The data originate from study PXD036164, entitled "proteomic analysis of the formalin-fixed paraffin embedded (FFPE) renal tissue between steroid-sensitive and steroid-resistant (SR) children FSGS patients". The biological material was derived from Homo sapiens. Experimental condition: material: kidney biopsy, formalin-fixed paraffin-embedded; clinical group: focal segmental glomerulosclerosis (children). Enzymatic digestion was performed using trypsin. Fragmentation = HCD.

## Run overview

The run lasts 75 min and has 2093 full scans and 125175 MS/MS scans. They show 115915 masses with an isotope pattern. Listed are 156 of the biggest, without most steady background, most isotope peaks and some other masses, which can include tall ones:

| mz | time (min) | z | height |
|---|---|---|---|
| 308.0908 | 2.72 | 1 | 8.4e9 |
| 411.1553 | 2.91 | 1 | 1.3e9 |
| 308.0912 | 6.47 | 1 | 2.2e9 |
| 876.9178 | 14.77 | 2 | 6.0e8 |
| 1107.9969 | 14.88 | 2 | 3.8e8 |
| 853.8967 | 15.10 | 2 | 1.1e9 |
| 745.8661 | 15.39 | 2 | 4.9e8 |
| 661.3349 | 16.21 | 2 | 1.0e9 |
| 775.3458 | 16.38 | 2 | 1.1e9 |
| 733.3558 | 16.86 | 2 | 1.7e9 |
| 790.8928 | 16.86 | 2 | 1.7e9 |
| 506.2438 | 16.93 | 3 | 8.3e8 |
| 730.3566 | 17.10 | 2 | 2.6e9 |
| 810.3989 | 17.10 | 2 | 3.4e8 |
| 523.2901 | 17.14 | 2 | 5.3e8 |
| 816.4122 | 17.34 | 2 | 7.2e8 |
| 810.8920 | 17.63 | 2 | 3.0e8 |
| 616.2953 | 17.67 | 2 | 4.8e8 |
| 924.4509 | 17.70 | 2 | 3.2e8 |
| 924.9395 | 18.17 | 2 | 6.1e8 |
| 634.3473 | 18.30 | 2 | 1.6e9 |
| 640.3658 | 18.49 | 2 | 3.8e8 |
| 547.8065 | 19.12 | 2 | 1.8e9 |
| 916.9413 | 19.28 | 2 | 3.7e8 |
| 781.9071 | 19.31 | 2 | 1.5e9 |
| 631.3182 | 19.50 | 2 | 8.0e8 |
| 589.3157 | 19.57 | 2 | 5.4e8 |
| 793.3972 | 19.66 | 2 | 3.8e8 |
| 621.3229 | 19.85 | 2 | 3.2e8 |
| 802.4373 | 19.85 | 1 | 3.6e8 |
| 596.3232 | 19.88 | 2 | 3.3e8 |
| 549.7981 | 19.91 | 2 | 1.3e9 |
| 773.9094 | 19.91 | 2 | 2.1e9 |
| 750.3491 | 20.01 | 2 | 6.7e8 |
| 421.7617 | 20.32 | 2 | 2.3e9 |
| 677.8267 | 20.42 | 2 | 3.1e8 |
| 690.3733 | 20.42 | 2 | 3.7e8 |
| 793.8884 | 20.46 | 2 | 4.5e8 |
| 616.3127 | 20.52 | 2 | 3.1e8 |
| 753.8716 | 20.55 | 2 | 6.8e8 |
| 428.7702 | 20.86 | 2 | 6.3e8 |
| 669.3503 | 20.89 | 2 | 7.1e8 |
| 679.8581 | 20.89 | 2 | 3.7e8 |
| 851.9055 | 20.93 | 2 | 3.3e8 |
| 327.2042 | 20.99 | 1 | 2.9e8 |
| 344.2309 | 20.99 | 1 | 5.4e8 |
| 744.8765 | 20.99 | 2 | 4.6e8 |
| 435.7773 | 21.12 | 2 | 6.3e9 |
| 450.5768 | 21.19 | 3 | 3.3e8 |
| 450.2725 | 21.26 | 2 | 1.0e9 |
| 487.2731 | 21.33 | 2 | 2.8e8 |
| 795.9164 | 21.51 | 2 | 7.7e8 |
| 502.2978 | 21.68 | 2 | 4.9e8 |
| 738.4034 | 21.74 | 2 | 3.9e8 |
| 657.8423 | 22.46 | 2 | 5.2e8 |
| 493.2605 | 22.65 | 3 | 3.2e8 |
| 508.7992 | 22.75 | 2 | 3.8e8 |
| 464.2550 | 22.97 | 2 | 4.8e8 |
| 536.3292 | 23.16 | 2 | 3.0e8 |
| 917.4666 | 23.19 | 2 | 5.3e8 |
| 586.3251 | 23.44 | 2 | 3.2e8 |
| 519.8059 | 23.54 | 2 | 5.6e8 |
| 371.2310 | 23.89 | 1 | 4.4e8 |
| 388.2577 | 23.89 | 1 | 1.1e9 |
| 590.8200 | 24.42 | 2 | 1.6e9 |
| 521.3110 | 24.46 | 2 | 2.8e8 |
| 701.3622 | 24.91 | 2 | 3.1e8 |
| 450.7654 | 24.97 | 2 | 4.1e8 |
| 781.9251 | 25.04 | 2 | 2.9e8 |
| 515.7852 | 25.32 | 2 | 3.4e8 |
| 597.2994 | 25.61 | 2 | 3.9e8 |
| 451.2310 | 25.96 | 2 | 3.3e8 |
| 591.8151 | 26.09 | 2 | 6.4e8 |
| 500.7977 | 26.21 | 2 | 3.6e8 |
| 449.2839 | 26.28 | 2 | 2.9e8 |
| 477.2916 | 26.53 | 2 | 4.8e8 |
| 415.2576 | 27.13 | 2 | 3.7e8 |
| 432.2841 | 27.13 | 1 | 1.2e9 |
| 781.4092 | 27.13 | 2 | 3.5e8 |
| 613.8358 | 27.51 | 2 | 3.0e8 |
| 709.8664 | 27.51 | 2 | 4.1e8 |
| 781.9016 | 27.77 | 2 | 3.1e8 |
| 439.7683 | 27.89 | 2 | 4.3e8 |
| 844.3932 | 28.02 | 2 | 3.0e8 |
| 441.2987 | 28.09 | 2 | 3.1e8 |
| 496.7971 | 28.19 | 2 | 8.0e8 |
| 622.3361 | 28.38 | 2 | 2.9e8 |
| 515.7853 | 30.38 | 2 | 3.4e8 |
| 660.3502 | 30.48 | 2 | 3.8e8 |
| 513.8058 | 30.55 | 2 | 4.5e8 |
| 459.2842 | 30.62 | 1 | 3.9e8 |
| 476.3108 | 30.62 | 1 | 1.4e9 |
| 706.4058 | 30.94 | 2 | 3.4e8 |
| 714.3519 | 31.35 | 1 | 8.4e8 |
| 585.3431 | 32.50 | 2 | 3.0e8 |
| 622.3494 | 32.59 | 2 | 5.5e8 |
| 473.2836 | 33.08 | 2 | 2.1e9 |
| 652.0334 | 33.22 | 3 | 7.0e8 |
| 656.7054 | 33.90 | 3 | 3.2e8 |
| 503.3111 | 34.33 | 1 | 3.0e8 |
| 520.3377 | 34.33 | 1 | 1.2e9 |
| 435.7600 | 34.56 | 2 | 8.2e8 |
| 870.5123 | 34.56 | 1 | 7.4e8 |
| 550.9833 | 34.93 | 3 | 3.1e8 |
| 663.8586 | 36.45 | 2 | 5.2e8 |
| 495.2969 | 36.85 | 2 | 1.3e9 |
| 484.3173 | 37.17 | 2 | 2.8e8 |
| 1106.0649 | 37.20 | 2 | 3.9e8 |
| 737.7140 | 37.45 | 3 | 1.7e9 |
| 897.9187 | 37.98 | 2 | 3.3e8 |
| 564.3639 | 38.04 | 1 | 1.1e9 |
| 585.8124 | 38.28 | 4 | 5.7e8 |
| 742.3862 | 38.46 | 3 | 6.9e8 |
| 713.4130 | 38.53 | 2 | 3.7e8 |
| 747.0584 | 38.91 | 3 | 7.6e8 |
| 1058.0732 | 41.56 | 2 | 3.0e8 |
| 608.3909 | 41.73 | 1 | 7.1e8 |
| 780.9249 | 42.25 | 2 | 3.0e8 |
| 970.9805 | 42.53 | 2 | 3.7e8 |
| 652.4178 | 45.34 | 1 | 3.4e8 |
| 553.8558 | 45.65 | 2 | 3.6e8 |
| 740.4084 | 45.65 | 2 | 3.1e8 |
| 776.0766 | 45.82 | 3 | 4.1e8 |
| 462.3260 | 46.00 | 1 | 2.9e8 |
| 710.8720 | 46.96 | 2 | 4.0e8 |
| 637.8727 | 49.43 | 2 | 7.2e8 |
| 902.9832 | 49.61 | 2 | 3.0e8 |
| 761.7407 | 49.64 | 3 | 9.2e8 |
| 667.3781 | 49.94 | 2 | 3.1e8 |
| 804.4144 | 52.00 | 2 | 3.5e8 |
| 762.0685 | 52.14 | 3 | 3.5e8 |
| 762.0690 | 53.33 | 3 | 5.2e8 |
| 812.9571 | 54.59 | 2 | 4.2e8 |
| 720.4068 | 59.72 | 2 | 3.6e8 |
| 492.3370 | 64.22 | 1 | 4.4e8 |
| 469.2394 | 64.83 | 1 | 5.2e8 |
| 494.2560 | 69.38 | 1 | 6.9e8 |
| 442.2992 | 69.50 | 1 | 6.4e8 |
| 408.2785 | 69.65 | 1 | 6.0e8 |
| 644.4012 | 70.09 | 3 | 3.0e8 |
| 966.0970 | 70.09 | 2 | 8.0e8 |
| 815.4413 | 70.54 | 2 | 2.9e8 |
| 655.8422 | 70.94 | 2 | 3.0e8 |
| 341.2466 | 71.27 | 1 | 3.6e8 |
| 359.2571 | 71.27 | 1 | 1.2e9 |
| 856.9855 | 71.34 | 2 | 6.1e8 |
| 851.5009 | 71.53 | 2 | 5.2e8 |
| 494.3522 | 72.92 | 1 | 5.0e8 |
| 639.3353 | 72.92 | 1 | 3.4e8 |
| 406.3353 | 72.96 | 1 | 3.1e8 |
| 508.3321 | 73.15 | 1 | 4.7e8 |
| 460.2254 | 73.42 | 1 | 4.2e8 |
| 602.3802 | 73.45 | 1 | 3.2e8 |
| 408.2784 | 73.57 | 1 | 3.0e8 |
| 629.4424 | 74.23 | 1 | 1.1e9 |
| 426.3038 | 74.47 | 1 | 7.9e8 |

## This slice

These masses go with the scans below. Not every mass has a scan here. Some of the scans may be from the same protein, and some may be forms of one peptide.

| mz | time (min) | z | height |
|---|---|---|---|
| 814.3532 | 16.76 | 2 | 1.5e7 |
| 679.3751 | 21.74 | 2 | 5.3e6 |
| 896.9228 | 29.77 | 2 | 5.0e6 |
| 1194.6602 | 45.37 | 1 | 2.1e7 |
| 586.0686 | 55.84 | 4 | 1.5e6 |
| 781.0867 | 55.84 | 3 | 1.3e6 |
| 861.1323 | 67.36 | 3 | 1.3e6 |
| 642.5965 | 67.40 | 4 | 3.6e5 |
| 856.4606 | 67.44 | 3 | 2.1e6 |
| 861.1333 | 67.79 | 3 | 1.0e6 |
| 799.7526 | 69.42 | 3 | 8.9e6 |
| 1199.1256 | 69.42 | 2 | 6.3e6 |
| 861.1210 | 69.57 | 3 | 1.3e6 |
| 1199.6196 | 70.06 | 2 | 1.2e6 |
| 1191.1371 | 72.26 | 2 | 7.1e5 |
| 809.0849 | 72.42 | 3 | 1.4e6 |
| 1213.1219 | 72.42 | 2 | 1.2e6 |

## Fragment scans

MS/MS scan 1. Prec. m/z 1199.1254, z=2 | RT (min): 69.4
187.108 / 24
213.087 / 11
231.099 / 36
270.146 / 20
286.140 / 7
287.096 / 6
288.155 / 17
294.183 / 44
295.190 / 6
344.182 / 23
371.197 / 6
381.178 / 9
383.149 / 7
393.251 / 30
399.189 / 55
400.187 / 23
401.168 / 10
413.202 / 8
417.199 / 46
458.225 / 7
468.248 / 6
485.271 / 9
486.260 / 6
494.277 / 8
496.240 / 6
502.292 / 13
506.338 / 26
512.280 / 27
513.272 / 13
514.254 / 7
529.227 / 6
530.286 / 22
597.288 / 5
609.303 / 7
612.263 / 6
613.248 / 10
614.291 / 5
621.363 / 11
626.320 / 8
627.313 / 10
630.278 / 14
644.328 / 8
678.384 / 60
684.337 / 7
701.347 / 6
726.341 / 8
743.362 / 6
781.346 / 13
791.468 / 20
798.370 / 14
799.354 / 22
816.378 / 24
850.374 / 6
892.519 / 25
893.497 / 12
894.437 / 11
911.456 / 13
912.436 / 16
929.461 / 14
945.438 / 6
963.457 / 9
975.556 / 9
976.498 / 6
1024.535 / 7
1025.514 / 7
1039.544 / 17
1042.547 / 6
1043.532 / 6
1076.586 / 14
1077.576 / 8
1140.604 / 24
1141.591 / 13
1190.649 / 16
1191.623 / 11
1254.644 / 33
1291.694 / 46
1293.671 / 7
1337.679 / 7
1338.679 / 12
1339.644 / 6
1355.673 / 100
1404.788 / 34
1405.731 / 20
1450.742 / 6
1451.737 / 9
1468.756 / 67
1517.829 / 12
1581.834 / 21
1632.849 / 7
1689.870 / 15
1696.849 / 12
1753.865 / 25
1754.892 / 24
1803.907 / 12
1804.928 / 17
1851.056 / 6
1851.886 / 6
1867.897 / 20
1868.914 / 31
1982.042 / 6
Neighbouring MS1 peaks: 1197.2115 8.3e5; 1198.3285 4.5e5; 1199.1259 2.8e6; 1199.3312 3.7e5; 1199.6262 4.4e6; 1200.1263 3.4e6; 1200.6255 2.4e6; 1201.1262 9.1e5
Leading candidate: SVTELNGDIITNTM[+15.9949]TLGDIVFK (confident, 99%)
Fragment assignments: 187.108 -> b2, 213.087 -> TE-H2O internal, 231.099 -> TE internal, 270.146 -> b3-H2O, 286.140 -> GDI internal, 288.155 -> b3, 294.183 -> y2, 344.182 -> TEL internal, 393.251 -> y3, 399.189 -> b4-H2O, 400.187 -> LNGD internal, 417.199 -> b4, 458.225 -> TELN internal, 502.292 -> a5, 506.338 -> y4, 512.280 -> b5-H2O, 530.286 -> b5, 621.363 -> y5, 626.320 -> b6-H2O, 644.328 -> b6, 678.384 -> y6, 701.347 -> b7, 791.468 -> y7, 798.370 -> b8-H2O, 799.354 -> b8-NH3, 816.378 -> b8, 892.519 -> y8, 911.456 -> b9-H2O, 912.436 -> b9-NH3, 929.461 -> b9, 975.556 -> y9-CH4SO, 1024.535 -> b10-H2O, 1025.514 -> b10-NH3, 1039.544 -> y9, 1042.547 -> b10, 1140.604 -> y10, 1190.649 -> y11-CH4SO, 1254.644 -> y11, 1291.694 -> y12-CH4SO, 1337.679 -> y12-H2O, 1338.679 -> y12-NH3, 1355.673 -> y12, 1451.737 -> y13-NH3, 1468.756 -> y13

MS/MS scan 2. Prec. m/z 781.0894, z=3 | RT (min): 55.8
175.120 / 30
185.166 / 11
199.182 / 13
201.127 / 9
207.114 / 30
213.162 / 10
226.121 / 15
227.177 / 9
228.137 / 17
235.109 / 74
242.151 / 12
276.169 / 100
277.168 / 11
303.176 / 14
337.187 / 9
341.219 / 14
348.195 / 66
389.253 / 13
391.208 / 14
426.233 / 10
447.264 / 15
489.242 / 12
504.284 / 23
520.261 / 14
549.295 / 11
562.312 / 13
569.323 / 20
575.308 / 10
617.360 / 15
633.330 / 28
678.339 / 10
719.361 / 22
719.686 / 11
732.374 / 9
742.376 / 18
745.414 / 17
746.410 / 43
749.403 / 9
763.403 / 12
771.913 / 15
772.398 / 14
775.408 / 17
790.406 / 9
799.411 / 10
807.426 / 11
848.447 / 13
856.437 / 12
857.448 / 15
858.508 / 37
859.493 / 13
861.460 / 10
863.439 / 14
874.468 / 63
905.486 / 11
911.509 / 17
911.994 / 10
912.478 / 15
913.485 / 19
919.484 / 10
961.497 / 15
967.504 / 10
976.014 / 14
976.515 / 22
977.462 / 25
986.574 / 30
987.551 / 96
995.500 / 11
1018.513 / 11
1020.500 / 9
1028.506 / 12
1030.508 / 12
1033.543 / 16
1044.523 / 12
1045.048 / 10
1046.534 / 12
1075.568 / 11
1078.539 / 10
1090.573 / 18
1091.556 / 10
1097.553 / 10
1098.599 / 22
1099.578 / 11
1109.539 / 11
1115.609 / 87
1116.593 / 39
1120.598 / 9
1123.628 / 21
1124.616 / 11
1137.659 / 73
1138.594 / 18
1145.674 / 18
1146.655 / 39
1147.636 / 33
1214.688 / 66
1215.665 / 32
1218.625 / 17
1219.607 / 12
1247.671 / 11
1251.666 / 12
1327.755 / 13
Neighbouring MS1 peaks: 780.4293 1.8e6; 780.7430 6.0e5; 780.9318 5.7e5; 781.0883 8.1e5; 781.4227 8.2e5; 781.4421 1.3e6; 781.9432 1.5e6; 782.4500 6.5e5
Leading candidate: PGVHETLNEIQHQLQLLDTR (confident, 99%)
Fragment assignments: 175.120 -> y1, 276.169 -> y2, 391.208 -> b4, 489.242 -> b9²⁺, 504.284 -> y4, 520.261 -> b5, 562.312 -> y9²⁺, 617.360 -> y5, 678.339 -> b12²⁺, 742.376 -> b13²⁺, 745.414 -> y6, 775.408 -> precursor-NH3³⁺, 790.406 -> b14-NH3²⁺, 848.447 -> b8, 858.508 -> y7, 911.509 -> y15²⁺, 919.484 -> b16²⁺, 967.504 -> b17-NH3²⁺, 976.014 -> b17²⁺, 976.515 -> b17²⁺ isotope, 977.462 -> b9, 986.574 -> y8, 1033.543 -> b18²⁺, 1075.568 -> b19-NH3²⁺, 1090.573 -> b10, 1123.628 -> y9, 1218.625 -> b11, 1251.666 -> y10

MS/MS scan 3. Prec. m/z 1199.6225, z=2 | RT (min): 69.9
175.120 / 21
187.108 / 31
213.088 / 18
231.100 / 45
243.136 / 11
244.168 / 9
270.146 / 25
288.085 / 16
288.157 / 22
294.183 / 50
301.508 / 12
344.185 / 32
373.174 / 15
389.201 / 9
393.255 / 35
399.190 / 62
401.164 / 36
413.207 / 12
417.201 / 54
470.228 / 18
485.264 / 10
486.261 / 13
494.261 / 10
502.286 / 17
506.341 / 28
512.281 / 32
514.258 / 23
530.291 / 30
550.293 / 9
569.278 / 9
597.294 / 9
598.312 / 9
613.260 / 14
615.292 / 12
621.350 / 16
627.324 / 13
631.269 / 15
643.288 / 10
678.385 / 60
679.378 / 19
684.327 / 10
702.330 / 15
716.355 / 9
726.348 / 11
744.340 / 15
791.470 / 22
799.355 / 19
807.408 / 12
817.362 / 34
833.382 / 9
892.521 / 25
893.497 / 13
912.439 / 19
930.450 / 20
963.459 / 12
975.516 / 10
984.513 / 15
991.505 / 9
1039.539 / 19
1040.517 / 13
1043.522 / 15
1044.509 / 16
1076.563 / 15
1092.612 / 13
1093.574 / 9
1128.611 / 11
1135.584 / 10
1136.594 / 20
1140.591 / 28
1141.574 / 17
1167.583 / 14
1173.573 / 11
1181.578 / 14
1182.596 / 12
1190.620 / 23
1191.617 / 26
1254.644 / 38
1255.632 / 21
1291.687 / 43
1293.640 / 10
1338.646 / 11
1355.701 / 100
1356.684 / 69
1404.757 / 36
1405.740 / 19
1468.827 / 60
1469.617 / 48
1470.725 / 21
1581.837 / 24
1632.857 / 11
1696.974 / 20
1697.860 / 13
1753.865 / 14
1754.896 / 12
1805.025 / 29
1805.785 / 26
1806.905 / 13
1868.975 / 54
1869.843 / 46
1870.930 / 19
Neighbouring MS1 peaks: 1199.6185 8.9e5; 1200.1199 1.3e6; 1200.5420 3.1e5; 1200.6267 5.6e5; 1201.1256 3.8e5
Compared with scan 1, the neutral mass is about 0.99 Da heavier. Recurring here: that scan's y5, y6, y7, y8, y9, y10, y11 and y12. Shifted by that mass: scan 1's b7 to 702.330, b8 to 817.362, b9 to 930.450, b10 to 1043.522.
Leading candidate: SVTELN[+0.9840]GDIITNTM[+15.9949]TLGDIVFK (tentative, 55%)
Fragment assignments: 187.108 -> b2, 270.146 -> b3-H2O, 288.085 -> N[+0.9840]GD internal, 288.157 -> b3, 294.183 -> y2, 344.185 -> TEL internal, 393.255 -> y3, 399.190 -> b4-H2O, 417.201 -> b4, 502.286 -> a5, 506.341 -> y4, 512.281 -> b5-H2O, 530.291 -> b5, 621.350 -> y5, 678.385 -> y6, 684.327 -> b7-H2O, 702.330 -> b7, 791.470 -> y7, 799.355 -> b8-H2O, 817.362 -> b8, 892.521 -> y8, 912.439 -> b9-H2O, 930.450 -> b9, 991.505 -> y18²⁺, 1039.539 -> y9, 1043.522 -> b10, 1140.591 -> y10, 1190.620 -> precursor-H2O²⁺, 1254.644 -> y11, 1291.687 -> y12-CH4SO, 1338.646 -> y12-NH3, 1355.701 -> y12, 1581.837 -> y14

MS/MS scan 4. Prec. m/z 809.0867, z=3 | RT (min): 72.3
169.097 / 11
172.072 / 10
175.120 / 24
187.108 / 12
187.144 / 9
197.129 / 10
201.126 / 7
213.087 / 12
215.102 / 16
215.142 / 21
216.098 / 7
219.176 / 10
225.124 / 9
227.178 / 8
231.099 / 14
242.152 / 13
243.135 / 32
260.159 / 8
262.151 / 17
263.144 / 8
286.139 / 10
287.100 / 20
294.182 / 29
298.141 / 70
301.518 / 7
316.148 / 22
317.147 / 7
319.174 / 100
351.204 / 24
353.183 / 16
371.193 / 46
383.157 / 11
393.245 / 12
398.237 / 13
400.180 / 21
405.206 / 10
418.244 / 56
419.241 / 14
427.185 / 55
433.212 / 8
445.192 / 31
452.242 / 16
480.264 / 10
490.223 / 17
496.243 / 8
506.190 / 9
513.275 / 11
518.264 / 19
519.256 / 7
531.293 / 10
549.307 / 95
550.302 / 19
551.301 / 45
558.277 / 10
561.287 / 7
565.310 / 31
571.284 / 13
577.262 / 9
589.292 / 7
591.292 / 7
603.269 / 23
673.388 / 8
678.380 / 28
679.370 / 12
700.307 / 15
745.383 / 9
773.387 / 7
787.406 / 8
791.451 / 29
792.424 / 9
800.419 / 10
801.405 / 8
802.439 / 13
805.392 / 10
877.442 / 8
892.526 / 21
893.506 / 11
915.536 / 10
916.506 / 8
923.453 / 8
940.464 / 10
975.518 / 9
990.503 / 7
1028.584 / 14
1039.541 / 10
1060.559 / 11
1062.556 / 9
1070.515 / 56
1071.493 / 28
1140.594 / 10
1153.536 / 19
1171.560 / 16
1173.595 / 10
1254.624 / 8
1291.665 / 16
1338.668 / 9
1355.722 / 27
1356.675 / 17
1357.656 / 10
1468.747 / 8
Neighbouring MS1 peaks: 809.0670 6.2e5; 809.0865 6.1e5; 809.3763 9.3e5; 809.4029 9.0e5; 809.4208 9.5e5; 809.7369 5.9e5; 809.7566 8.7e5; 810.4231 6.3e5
Relative to scan 1, the neutral mass is about 28.00 Da heavier. Recurring here: that scan's y3, y6, y7, y8, y9, y10, y11 and y13. Moved by the same mass: scan 1's b3 to 316.148, b4 to 445.192, b5 to 558.277.
Leading candidate: [+27.9949]-SVTELNGDIITNTM[+15.9949]TLGDIVFK (fairly confident, 90%)
Fragment assignments: 187.108 -> a2, 197.129 -> y3²⁺, 215.102 -> b2, 286.139 -> GDI internal, 287.100 -> NGD internal, 294.182 -> y2, 298.141 -> b3-H2O, 316.148 -> b3, 317.147 -> TNT internal, 393.245 -> y3, 400.180 -> LNGD internal, 427.185 -> b4-H2O, 445.192 -> b4, 558.277 -> b5, 678.380 -> y6, 791.451 -> y7, 877.442 -> y16²⁺, 892.526 -> y8, 1039.541 -> y9, 1140.594 -> y10, 1254.624 -> y11, 1338.668 -> y12-NH3, 1468.747 -> y13

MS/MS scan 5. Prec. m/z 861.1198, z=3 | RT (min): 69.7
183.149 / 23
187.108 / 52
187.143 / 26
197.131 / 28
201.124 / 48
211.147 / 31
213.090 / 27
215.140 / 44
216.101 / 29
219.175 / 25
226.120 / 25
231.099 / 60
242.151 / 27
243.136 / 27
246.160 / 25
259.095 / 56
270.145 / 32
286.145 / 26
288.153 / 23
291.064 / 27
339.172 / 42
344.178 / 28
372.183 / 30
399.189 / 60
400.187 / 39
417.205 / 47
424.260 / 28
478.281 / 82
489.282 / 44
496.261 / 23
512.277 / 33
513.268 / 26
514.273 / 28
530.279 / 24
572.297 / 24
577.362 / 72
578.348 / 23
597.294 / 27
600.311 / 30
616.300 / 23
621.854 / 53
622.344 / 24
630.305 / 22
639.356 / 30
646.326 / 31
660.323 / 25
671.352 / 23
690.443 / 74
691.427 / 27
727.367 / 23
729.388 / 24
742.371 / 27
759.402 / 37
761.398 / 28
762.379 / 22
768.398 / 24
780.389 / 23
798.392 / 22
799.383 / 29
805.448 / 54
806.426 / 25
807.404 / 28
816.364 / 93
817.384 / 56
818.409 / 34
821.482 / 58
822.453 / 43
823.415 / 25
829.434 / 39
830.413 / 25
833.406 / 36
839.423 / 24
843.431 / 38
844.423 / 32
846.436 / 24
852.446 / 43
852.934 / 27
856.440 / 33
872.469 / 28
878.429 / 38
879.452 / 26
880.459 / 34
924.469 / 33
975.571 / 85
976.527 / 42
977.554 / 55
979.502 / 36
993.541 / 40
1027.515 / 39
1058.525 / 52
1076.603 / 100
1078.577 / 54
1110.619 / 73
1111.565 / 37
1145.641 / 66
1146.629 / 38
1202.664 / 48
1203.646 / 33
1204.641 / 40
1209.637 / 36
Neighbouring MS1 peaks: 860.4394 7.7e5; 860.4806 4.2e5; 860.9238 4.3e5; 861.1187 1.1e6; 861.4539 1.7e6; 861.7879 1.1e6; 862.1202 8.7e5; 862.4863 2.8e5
Leading candidate: SVTELNGDIITNTM[+15.9949]TLGDIVFK[+27.9949]R (tentative, 40%)
Fragment assignments: 187.108 -> b2, 270.145 -> b3-H2O, 288.153 -> b3, 399.189 -> b4-H2O, 417.205 -> b4, 478.281 -> y3, 512.277 -> b5-H2O, 530.279 -> b5, 690.443 -> y5, 761.398 -> y13-H2O²⁺, 805.448 -> y6, 816.364 -> b8, 818.409 -> y14-NH3²⁺, 975.571 -> y8, 1076.603 -> y9

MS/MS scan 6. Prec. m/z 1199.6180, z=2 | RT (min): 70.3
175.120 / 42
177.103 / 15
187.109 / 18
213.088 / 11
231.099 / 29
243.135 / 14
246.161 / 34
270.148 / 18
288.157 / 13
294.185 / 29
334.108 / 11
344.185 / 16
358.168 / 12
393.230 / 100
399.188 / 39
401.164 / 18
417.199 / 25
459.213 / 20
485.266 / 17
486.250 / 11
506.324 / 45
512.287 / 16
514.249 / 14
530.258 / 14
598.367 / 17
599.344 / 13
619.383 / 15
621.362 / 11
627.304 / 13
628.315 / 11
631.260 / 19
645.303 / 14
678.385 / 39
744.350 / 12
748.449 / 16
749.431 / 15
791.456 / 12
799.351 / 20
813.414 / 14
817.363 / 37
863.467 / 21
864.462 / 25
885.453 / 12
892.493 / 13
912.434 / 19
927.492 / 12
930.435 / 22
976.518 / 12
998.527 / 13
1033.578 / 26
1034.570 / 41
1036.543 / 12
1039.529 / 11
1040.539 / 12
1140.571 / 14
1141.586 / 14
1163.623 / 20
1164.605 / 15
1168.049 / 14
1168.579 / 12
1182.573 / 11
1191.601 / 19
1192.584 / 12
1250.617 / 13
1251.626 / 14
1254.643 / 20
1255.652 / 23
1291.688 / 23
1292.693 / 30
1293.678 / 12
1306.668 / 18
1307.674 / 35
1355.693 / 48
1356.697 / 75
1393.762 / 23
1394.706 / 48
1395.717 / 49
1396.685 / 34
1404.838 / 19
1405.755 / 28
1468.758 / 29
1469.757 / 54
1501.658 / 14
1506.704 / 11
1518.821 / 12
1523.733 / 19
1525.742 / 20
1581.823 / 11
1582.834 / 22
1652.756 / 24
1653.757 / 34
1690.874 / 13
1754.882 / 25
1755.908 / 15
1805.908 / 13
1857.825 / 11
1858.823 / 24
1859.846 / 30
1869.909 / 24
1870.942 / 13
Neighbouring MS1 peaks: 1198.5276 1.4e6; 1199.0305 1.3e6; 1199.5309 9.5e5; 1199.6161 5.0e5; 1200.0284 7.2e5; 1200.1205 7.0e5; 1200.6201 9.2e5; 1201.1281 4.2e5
Against scan 1, the neutral mass is about 0.99 Da heavier. Shared peaks include scan 1's b4, y2, y5, y6, y7, y11, y12 and y13. Shifted by that mass: that scan's b6 to 645.303, b8 to 817.363, b9 to 930.435.
Leading candidate: SVTELN[+0.9840]GDIITNTM[+15.9949]TLGDIVFK (fairly confident, 95%)
Fragment assignments: 187.109 -> b2, 270.148 -> b3-H2O, 288.157 -> b3, 294.185 -> y2, 344.185 -> TEL internal, 399.188 -> b4-H2O, 417.199 -> b4, 459.213 -> TELN[+0.9840] internal, 621.362 -> y5, 627.304 -> b6-H2O, 645.303 -> b6, 678.385 -> y6, 791.456 -> y7, 799.351 -> b8-H2O, 817.363 -> b8, 912.434 -> b9-H2O, 930.435 -> b9, 1254.643 -> y11, 1255.652 -> y11 isotope, 1291.688 -> y12-CH4SO, 1292.693 -> y12-CH4SO isotope, 1355.693 -> y12, 1356.697 -> y12 isotope, 1468.758 -> y13, 1506.704 -> b14

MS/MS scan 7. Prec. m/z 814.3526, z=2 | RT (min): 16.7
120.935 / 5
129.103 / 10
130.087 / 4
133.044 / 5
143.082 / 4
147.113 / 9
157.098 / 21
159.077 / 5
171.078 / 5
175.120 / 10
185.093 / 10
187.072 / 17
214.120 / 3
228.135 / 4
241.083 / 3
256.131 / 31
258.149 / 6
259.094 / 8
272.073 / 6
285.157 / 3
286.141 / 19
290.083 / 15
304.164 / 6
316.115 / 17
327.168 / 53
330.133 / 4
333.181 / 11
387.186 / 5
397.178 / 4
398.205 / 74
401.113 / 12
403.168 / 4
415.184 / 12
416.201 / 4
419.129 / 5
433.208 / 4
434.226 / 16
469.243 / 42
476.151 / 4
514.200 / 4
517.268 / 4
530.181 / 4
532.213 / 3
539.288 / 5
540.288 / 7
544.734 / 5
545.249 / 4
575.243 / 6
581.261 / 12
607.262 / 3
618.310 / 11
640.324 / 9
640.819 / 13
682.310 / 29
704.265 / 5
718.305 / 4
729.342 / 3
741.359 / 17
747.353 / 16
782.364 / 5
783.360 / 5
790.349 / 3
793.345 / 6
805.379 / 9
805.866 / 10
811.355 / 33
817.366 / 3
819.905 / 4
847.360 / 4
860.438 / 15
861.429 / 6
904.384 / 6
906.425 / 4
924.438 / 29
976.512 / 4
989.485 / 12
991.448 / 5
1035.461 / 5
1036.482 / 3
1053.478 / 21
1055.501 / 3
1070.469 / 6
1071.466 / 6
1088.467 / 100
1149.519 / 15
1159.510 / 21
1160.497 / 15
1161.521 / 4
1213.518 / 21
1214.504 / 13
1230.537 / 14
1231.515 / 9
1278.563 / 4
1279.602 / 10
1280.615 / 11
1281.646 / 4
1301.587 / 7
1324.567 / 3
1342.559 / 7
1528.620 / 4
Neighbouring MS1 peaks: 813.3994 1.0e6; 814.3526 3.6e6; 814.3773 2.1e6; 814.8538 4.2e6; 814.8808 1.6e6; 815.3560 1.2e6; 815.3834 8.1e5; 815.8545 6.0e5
Leading candidate: VGEEC[+57.0215]ELETM[+15.9949]TGEK (confident, 99%)
Fragment assignments: 129.103 -> a2, 130.087 -> y1-NH3, 133.044 -> imm C(cam), 147.113 -> y1, 157.098 -> b2, 258.149 -> a3, 286.141 -> b3, 316.115 -> GEE internal, 333.181 -> y3, 397.178 -> b4-H2O, 403.168 -> C[+57.0215]EL internal, 415.184 -> b4, 434.226 -> y4, 532.213 -> EC[+57.0215]EL internal, 581.261 -> y5, 607.262 -> y10²⁺, 618.310 -> y6-CH4SO, 682.310 -> y6, 704.265 -> b6, 747.353 -> y7-CH4SO, 793.345 -> y7-H2O, 811.355 -> y7, 860.438 -> y8-CH4SO, 906.425 -> y8-H2O, 924.438 -> y8, 989.485 -> y9-CH4SO, 1035.461 -> y9-H2O, 1053.478 -> y9, 1149.519 -> y10-CH4SO, 1213.518 -> y10, 1231.515 -> b11-CH4SO, 1278.563 -> y11-CH4SO, 1342.559 -> y11, 1528.620 -> y13

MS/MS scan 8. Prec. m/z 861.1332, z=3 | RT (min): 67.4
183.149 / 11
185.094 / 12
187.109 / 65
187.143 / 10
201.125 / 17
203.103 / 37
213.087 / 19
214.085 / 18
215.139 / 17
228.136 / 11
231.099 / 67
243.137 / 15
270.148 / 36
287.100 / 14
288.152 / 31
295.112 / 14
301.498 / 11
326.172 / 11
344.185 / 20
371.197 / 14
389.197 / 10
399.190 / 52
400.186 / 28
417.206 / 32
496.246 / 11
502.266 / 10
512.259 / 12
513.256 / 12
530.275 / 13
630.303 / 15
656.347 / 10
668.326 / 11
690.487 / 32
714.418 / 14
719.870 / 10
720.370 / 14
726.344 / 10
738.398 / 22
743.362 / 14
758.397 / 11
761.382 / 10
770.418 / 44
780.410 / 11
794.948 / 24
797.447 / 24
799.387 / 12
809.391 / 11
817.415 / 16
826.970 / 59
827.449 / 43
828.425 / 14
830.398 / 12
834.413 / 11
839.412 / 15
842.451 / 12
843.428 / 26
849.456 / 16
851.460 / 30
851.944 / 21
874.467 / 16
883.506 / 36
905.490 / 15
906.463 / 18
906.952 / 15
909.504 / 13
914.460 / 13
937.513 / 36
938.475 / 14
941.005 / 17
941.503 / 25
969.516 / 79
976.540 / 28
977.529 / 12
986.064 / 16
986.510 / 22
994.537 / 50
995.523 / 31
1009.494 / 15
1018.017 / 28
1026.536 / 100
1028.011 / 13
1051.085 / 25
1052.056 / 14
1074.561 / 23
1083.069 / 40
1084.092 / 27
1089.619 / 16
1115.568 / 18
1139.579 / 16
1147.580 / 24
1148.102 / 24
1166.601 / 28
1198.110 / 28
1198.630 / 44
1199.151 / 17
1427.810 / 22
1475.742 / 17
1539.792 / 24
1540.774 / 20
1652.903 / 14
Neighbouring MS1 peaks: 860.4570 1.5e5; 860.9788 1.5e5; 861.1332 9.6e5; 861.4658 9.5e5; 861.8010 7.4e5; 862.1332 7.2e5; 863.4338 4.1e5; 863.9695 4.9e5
Leading candidate: SVTELNGDIITNTM[+15.9949]TLGDIVFK[+28.0313]R (doubtful, 30%)
Fragment assignments: 187.109 -> b2, 270.148 -> b3-H2O, 288.152 -> b3, 389.197 -> a4, 399.190 -> b4-H2O, 417.206 -> b4, 512.259 -> b5-H2O, 530.275 -> b5, 770.418 -> y13²⁺, 794.948 -> y14-CH4SO²⁺, 826.970 -> y14²⁺, 883.506 -> y15²⁺, 937.513 -> y17-CH4SO²⁺, 941.005 -> y16²⁺, 941.503 -> y16²⁺ isotope, 969.516 -> y17²⁺, 994.537 -> y18-CH4SO²⁺, 1018.017 -> y18-NH3²⁺, 1026.536 -> y18²⁺, 1051.085 -> y19-CH4SO²⁺, 1074.561 -> y19-NH3²⁺, 1083.069 -> y19²⁺, 1147.580 -> y20²⁺, 1198.110 -> y21²⁺, 1539.792 -> y13, 1652.903 -> y14

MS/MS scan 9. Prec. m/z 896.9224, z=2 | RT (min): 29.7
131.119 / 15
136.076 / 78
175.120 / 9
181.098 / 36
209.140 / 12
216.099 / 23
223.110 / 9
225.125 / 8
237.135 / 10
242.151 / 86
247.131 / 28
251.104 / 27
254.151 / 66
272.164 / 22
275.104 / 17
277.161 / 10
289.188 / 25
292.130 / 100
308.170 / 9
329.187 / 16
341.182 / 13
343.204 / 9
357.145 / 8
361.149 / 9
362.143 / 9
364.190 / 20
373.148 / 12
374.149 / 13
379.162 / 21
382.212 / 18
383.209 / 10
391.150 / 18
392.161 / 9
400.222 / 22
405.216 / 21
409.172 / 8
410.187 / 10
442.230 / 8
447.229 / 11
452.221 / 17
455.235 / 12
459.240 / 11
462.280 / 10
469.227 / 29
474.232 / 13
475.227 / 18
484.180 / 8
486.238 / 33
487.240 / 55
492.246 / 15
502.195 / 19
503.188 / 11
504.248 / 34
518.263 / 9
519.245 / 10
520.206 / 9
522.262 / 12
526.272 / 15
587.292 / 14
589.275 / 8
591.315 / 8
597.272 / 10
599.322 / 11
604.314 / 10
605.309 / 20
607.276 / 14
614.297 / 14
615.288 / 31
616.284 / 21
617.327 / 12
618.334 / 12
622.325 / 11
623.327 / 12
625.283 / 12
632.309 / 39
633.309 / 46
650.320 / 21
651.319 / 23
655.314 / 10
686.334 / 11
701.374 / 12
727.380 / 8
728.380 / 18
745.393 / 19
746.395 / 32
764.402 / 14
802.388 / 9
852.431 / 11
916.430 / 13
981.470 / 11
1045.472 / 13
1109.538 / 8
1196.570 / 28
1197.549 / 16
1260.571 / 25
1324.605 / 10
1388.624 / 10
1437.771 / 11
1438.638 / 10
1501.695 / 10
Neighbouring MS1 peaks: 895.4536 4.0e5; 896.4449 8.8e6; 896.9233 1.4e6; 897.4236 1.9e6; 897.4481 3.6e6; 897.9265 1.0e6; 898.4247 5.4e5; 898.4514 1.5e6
Leading candidate: unknown

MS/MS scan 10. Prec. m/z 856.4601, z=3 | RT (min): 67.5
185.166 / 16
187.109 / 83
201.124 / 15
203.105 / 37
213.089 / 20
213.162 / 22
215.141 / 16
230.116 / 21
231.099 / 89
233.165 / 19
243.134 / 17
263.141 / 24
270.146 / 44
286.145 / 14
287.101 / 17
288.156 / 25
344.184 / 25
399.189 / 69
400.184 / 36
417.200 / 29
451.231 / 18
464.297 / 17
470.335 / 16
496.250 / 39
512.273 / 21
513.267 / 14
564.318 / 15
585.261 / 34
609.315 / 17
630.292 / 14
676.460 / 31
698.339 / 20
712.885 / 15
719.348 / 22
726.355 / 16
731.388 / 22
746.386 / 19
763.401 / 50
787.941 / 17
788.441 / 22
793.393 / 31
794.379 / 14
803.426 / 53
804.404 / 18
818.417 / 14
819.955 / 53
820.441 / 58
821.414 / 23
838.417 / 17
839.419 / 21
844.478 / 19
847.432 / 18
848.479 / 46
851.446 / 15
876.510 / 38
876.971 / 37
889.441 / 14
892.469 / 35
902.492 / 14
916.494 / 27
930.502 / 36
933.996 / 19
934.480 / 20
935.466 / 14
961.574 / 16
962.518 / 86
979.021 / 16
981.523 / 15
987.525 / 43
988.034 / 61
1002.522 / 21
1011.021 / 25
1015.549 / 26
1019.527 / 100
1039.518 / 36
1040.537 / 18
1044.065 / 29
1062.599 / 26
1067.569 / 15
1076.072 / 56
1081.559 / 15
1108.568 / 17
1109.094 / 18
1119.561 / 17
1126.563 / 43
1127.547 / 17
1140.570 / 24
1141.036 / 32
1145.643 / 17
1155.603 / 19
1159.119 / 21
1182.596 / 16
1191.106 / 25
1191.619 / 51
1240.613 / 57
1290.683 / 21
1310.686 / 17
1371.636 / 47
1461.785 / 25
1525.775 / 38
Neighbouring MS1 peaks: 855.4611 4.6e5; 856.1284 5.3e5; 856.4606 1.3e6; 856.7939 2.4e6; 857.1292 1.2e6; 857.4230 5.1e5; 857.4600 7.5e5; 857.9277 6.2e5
Against scan 1, this peptide measures about 170.12 Da heavier. Shared peaks include that scan's b2, b3 and b4. Shifted by that mass: scan 1's y2 to 464.297 (y3 here), y4 to 676.460 (y5 here), y7 to 961.574 (y8 here), y12 to 1525.775 (y13 here).
Leading candidate: SVTELNGDIITNTM[+15.9949]TLGDIVFK[+14.0157]R (fairly confident, 85%)
Fragment assignments: 187.109 -> b2, 270.146 -> b3-H2O, 288.156 -> b3, 344.184 -> TEL internal, 399.189 -> b4-H2O, 400.184 -> LNGD internal, 417.200 -> b4, 464.297 -> y3, 512.273 -> b5-H2O, 676.460 -> y5, 712.885 -> y12²⁺, 763.401 -> y13²⁺, 787.941 -> y14-CH4SO²⁺, 788.441 -> y14-CH4SO²⁺ isotope, 819.955 -> y14²⁺, 933.996 -> y16²⁺, 961.574 -> y8, 962.518 -> y17²⁺, 1011.021 -> y18-NH3²⁺, 1019.527 -> y18²⁺, 1067.569 -> y19-NH3²⁺, 1076.072 -> y19²⁺, 1126.563 -> b11-NH3, 1159.119 -> y21-CH4SO²⁺, 1182.596 -> y21-NH3²⁺, 1191.106 -> y21²⁺, 1191.619 -> y21²⁺ isotope, 1240.613 -> b12-NH3, 1525.775 -> y13

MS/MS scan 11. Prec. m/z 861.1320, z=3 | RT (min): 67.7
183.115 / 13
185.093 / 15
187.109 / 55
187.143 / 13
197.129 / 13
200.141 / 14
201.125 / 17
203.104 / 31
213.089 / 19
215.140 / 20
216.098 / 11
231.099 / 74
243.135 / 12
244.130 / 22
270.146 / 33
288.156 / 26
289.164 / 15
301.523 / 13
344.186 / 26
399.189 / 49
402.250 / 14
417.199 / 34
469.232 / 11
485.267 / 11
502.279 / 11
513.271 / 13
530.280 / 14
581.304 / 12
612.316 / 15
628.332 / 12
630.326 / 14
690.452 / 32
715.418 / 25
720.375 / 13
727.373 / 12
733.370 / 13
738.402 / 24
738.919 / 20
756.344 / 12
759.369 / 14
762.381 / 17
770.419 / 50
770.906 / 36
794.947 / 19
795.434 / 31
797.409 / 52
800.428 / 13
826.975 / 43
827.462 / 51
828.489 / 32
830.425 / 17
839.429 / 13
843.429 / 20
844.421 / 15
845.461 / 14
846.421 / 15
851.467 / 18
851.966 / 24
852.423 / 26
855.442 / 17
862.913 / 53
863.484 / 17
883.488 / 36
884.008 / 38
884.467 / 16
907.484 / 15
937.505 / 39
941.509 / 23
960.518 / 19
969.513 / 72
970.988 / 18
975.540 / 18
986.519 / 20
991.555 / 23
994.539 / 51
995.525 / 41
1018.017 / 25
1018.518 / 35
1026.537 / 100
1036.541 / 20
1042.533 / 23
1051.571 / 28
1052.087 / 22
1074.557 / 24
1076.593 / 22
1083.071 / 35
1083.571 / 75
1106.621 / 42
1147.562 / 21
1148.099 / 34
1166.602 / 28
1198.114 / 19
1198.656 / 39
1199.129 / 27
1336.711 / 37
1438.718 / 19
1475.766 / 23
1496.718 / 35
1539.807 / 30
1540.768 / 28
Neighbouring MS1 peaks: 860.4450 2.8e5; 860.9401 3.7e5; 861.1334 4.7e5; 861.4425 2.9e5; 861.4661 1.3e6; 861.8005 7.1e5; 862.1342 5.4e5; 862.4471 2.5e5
Leading candidate: SVTELNGDIITNTM[+15.9949]TLGDIVFK[+28.0313]R (doubtful, 35%)
Fragment assignments: 187.109 -> b2, 270.146 -> b3-H2O, 288.156 -> b3, 399.189 -> b4-H2O, 417.199 -> b4, 530.280 -> b5, 690.452 -> y5, 770.419 -> y13²⁺, 855.442 -> precursor-NH3³⁺, 883.488 -> y15²⁺, 960.518 -> y17-H2O²⁺, 969.513 -> y17²⁺, 994.539 -> y18-CH4SO²⁺, 1018.017 -> y18-NH3²⁺, 1018.518 -> y18-NH3²⁺ isotope, 1026.537 -> y18²⁺, 1042.533 -> b10, 1074.557 -> y19-NH3²⁺, 1083.071 -> y19²⁺, 1083.571 -> y19²⁺ isotope, 1198.114 -> y21²⁺, 1539.807 -> y13

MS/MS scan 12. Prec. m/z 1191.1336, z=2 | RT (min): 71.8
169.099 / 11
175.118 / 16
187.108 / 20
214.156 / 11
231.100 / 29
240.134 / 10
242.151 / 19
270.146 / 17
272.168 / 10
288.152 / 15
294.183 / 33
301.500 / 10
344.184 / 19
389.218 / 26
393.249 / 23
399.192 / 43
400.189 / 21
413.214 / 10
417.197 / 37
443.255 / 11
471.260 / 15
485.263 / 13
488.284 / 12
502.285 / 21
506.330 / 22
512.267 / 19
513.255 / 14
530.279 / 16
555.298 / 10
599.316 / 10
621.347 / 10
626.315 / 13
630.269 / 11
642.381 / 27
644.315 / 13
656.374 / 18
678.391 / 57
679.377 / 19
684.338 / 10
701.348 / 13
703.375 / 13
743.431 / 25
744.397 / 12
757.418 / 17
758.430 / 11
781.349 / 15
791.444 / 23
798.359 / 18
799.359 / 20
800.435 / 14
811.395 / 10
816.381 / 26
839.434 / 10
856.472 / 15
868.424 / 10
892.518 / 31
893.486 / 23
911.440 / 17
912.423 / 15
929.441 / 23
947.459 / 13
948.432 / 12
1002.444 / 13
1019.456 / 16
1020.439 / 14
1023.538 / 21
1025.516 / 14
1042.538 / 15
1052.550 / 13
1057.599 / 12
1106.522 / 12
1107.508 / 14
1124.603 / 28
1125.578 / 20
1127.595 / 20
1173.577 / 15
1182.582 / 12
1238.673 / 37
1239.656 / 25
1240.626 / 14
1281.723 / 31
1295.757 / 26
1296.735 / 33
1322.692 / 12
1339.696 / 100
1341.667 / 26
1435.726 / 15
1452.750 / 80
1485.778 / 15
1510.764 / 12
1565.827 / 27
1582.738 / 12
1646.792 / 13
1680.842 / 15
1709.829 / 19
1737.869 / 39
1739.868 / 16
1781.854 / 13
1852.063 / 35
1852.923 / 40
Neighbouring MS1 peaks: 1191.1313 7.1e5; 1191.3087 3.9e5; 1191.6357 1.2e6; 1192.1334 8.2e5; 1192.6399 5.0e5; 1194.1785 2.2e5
Compared with scan 1, this peptide measures about 15.98 Da lighter. Recurring here: scan 1's b8, b9, b10, y2, y3, y4, y6 and y8. Moved by the same mass: scan 1's y9 to 1023.538, y10 to 1124.603, y12 to 1339.696, y13 to 1452.750.
Leading candidate: SVTELNGDIITNTMTLGDIVFK (confident, 99%)
Fragment assignments: 169.099 -> b2-H2O, 187.108 -> b2, 270.146 -> b3-H2O, 288.152 -> b3, 294.183 -> y2, 393.249 -> y3, 399.192 -> b4-H2O, 417.197 -> b4, 502.285 -> a5, 506.330 -> y4, 512.267 -> b5-H2O, 530.279 -> b5, 626.315 -> b6-H2O, 644.315 -> b6, 678.391 -> y6, 701.348 -> b7, 798.359 -> b8-H2O, 799.359 -> b8-NH3, 816.381 -> b8, 892.518 -> y8, 911.440 -> b9-H2O, 912.423 -> b9-NH3, 929.441 -> b9, 1023.538 -> y9, 1025.516 -> b10-NH3, 1042.538 -> b10, 1124.603 -> y10, 1125.578 -> b11-H2O, 1182.582 -> precursor-NH3²⁺, 1240.626 -> b12-NH3, 1322.692 -> y12-NH3, 1339.696 -> y12, 1341.667 -> b13-NH3, 1435.726 -> y13-NH3, 1452.750 -> y13

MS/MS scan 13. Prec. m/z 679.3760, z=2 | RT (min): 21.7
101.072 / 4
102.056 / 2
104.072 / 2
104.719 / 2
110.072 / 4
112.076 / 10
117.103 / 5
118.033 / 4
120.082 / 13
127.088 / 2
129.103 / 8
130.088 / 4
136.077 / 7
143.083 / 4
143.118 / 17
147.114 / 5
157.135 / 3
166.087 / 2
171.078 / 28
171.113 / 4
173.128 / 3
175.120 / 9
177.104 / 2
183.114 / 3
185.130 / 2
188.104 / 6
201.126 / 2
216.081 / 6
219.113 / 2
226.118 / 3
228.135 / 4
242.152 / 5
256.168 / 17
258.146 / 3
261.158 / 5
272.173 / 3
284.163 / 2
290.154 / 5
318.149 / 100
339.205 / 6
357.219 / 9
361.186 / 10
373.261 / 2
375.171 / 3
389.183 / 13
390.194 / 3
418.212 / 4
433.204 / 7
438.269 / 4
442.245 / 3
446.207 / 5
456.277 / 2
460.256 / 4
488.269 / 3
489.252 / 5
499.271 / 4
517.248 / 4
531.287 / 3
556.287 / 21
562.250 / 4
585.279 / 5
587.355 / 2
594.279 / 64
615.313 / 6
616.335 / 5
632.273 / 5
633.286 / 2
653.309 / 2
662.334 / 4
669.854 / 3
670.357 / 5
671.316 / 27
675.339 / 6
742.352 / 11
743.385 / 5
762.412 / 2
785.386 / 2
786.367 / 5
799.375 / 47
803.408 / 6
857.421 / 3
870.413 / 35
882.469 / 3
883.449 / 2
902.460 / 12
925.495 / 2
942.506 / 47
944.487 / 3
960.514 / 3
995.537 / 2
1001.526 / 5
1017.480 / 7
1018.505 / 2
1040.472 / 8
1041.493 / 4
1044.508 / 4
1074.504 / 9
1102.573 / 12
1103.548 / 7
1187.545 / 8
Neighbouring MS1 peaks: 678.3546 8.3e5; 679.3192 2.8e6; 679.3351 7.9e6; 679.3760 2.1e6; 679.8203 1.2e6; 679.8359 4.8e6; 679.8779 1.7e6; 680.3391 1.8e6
Leading candidate: VK[+27.9949]TVVQLEGDNK (doubtful, 35%)
Fragment assignments: 101.072 -> imm Q, 102.056 -> imm E, 129.103 -> y1-H2O, 130.088 -> y1-NH3, 147.114 -> y1, 256.168 -> b2, 261.158 -> y2, 339.205 -> b3-H2O, 357.219 -> b3, 433.204 -> y4, 438.269 -> b4-H2O, 456.277 -> b4, 562.250 -> y5, 670.357 -> precursor-H2O²⁺, 675.339 -> y6, 785.386 -> y7-H2O, 786.367 -> y7-NH3, 902.460 -> y8, 1001.526 -> y9, 1102.573 -> y10

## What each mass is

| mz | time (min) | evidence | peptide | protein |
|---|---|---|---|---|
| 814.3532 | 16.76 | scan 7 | VGEEC[+57.0215]ELETM[+15.9949]TGEK | FABP1 (or a close relative) |
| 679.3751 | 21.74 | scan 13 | VK[+27.9949]TVVQLEGDNK (only a guess) | FABP1 (or a close relative), if the peptide is right |
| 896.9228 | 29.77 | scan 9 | unknown | - |
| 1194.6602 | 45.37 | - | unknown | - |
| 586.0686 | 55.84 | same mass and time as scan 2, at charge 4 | PGVHETLNEIQHQLQLLDTR | EMILIN1 |
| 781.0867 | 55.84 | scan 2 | PGVHETLNEIQHQLQLLDTR | EMILIN1 |
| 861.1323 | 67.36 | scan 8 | SVTELNGDIITNTM[+15.9949]TLGDIVFK[+28.0313]R (only a guess) | FABP1 (or a close relative), if the peptide is right |
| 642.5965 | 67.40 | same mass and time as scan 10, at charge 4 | SVTELNGDIITNTM[+15.9949]TLGDIVFK[+14.0157]R | FABP1 (or a close relative) |
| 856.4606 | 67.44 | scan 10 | SVTELNGDIITNTM[+15.9949]TLGDIVFK[+14.0157]R | FABP1 (or a close relative) |
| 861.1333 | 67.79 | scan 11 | SVTELNGDIITNTM[+15.9949]TLGDIVFK[+28.0313]R (only a guess) | FABP1 (or a close relative), if the peptide is right |
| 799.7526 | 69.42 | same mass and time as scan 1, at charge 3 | SVTELNGDIITNTM[+15.9949]TLGDIVFK | FABP1 (or a close relative) |
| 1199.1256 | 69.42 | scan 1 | SVTELNGDIITNTM[+15.9949]TLGDIVFK | FABP1 (or a close relative) |
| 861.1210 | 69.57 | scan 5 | SVTELNGDIITNTM[+15.9949]TLGDIVFK[+27.9949]R (only a guess) | FABP1 (or a close relative), if the peptide is right |
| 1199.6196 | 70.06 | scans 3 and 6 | SVTELN[+0.9840]GDIITNTM[+15.9949]TLGDIVFK | FABP1 (or a close relative) |
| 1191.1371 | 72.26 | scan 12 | SVTELNGDIITNTMTLGDIVFK | FABP1 (or a close relative) |
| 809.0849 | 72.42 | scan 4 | [+27.9949]-SVTELNGDIITNTM[+15.9949]TLGDIVFK | FABP1 (or a close relative) |
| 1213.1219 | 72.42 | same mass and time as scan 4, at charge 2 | [+27.9949]-SVTELNGDIITNTM[+15.9949]TLGDIVFK | FABP1 (or a close relative) |

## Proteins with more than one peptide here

- Scans 1, 4, 6, 7, 10 and 12: 3 peptides of Fatty acid-binding protein, liver (FABP1, P07148). These scans cover residues 65-78 and 100-122 of its 127 residues. Each could also come from a close relative. Scans 3, 5, 8, 11 and 13 may belong here too.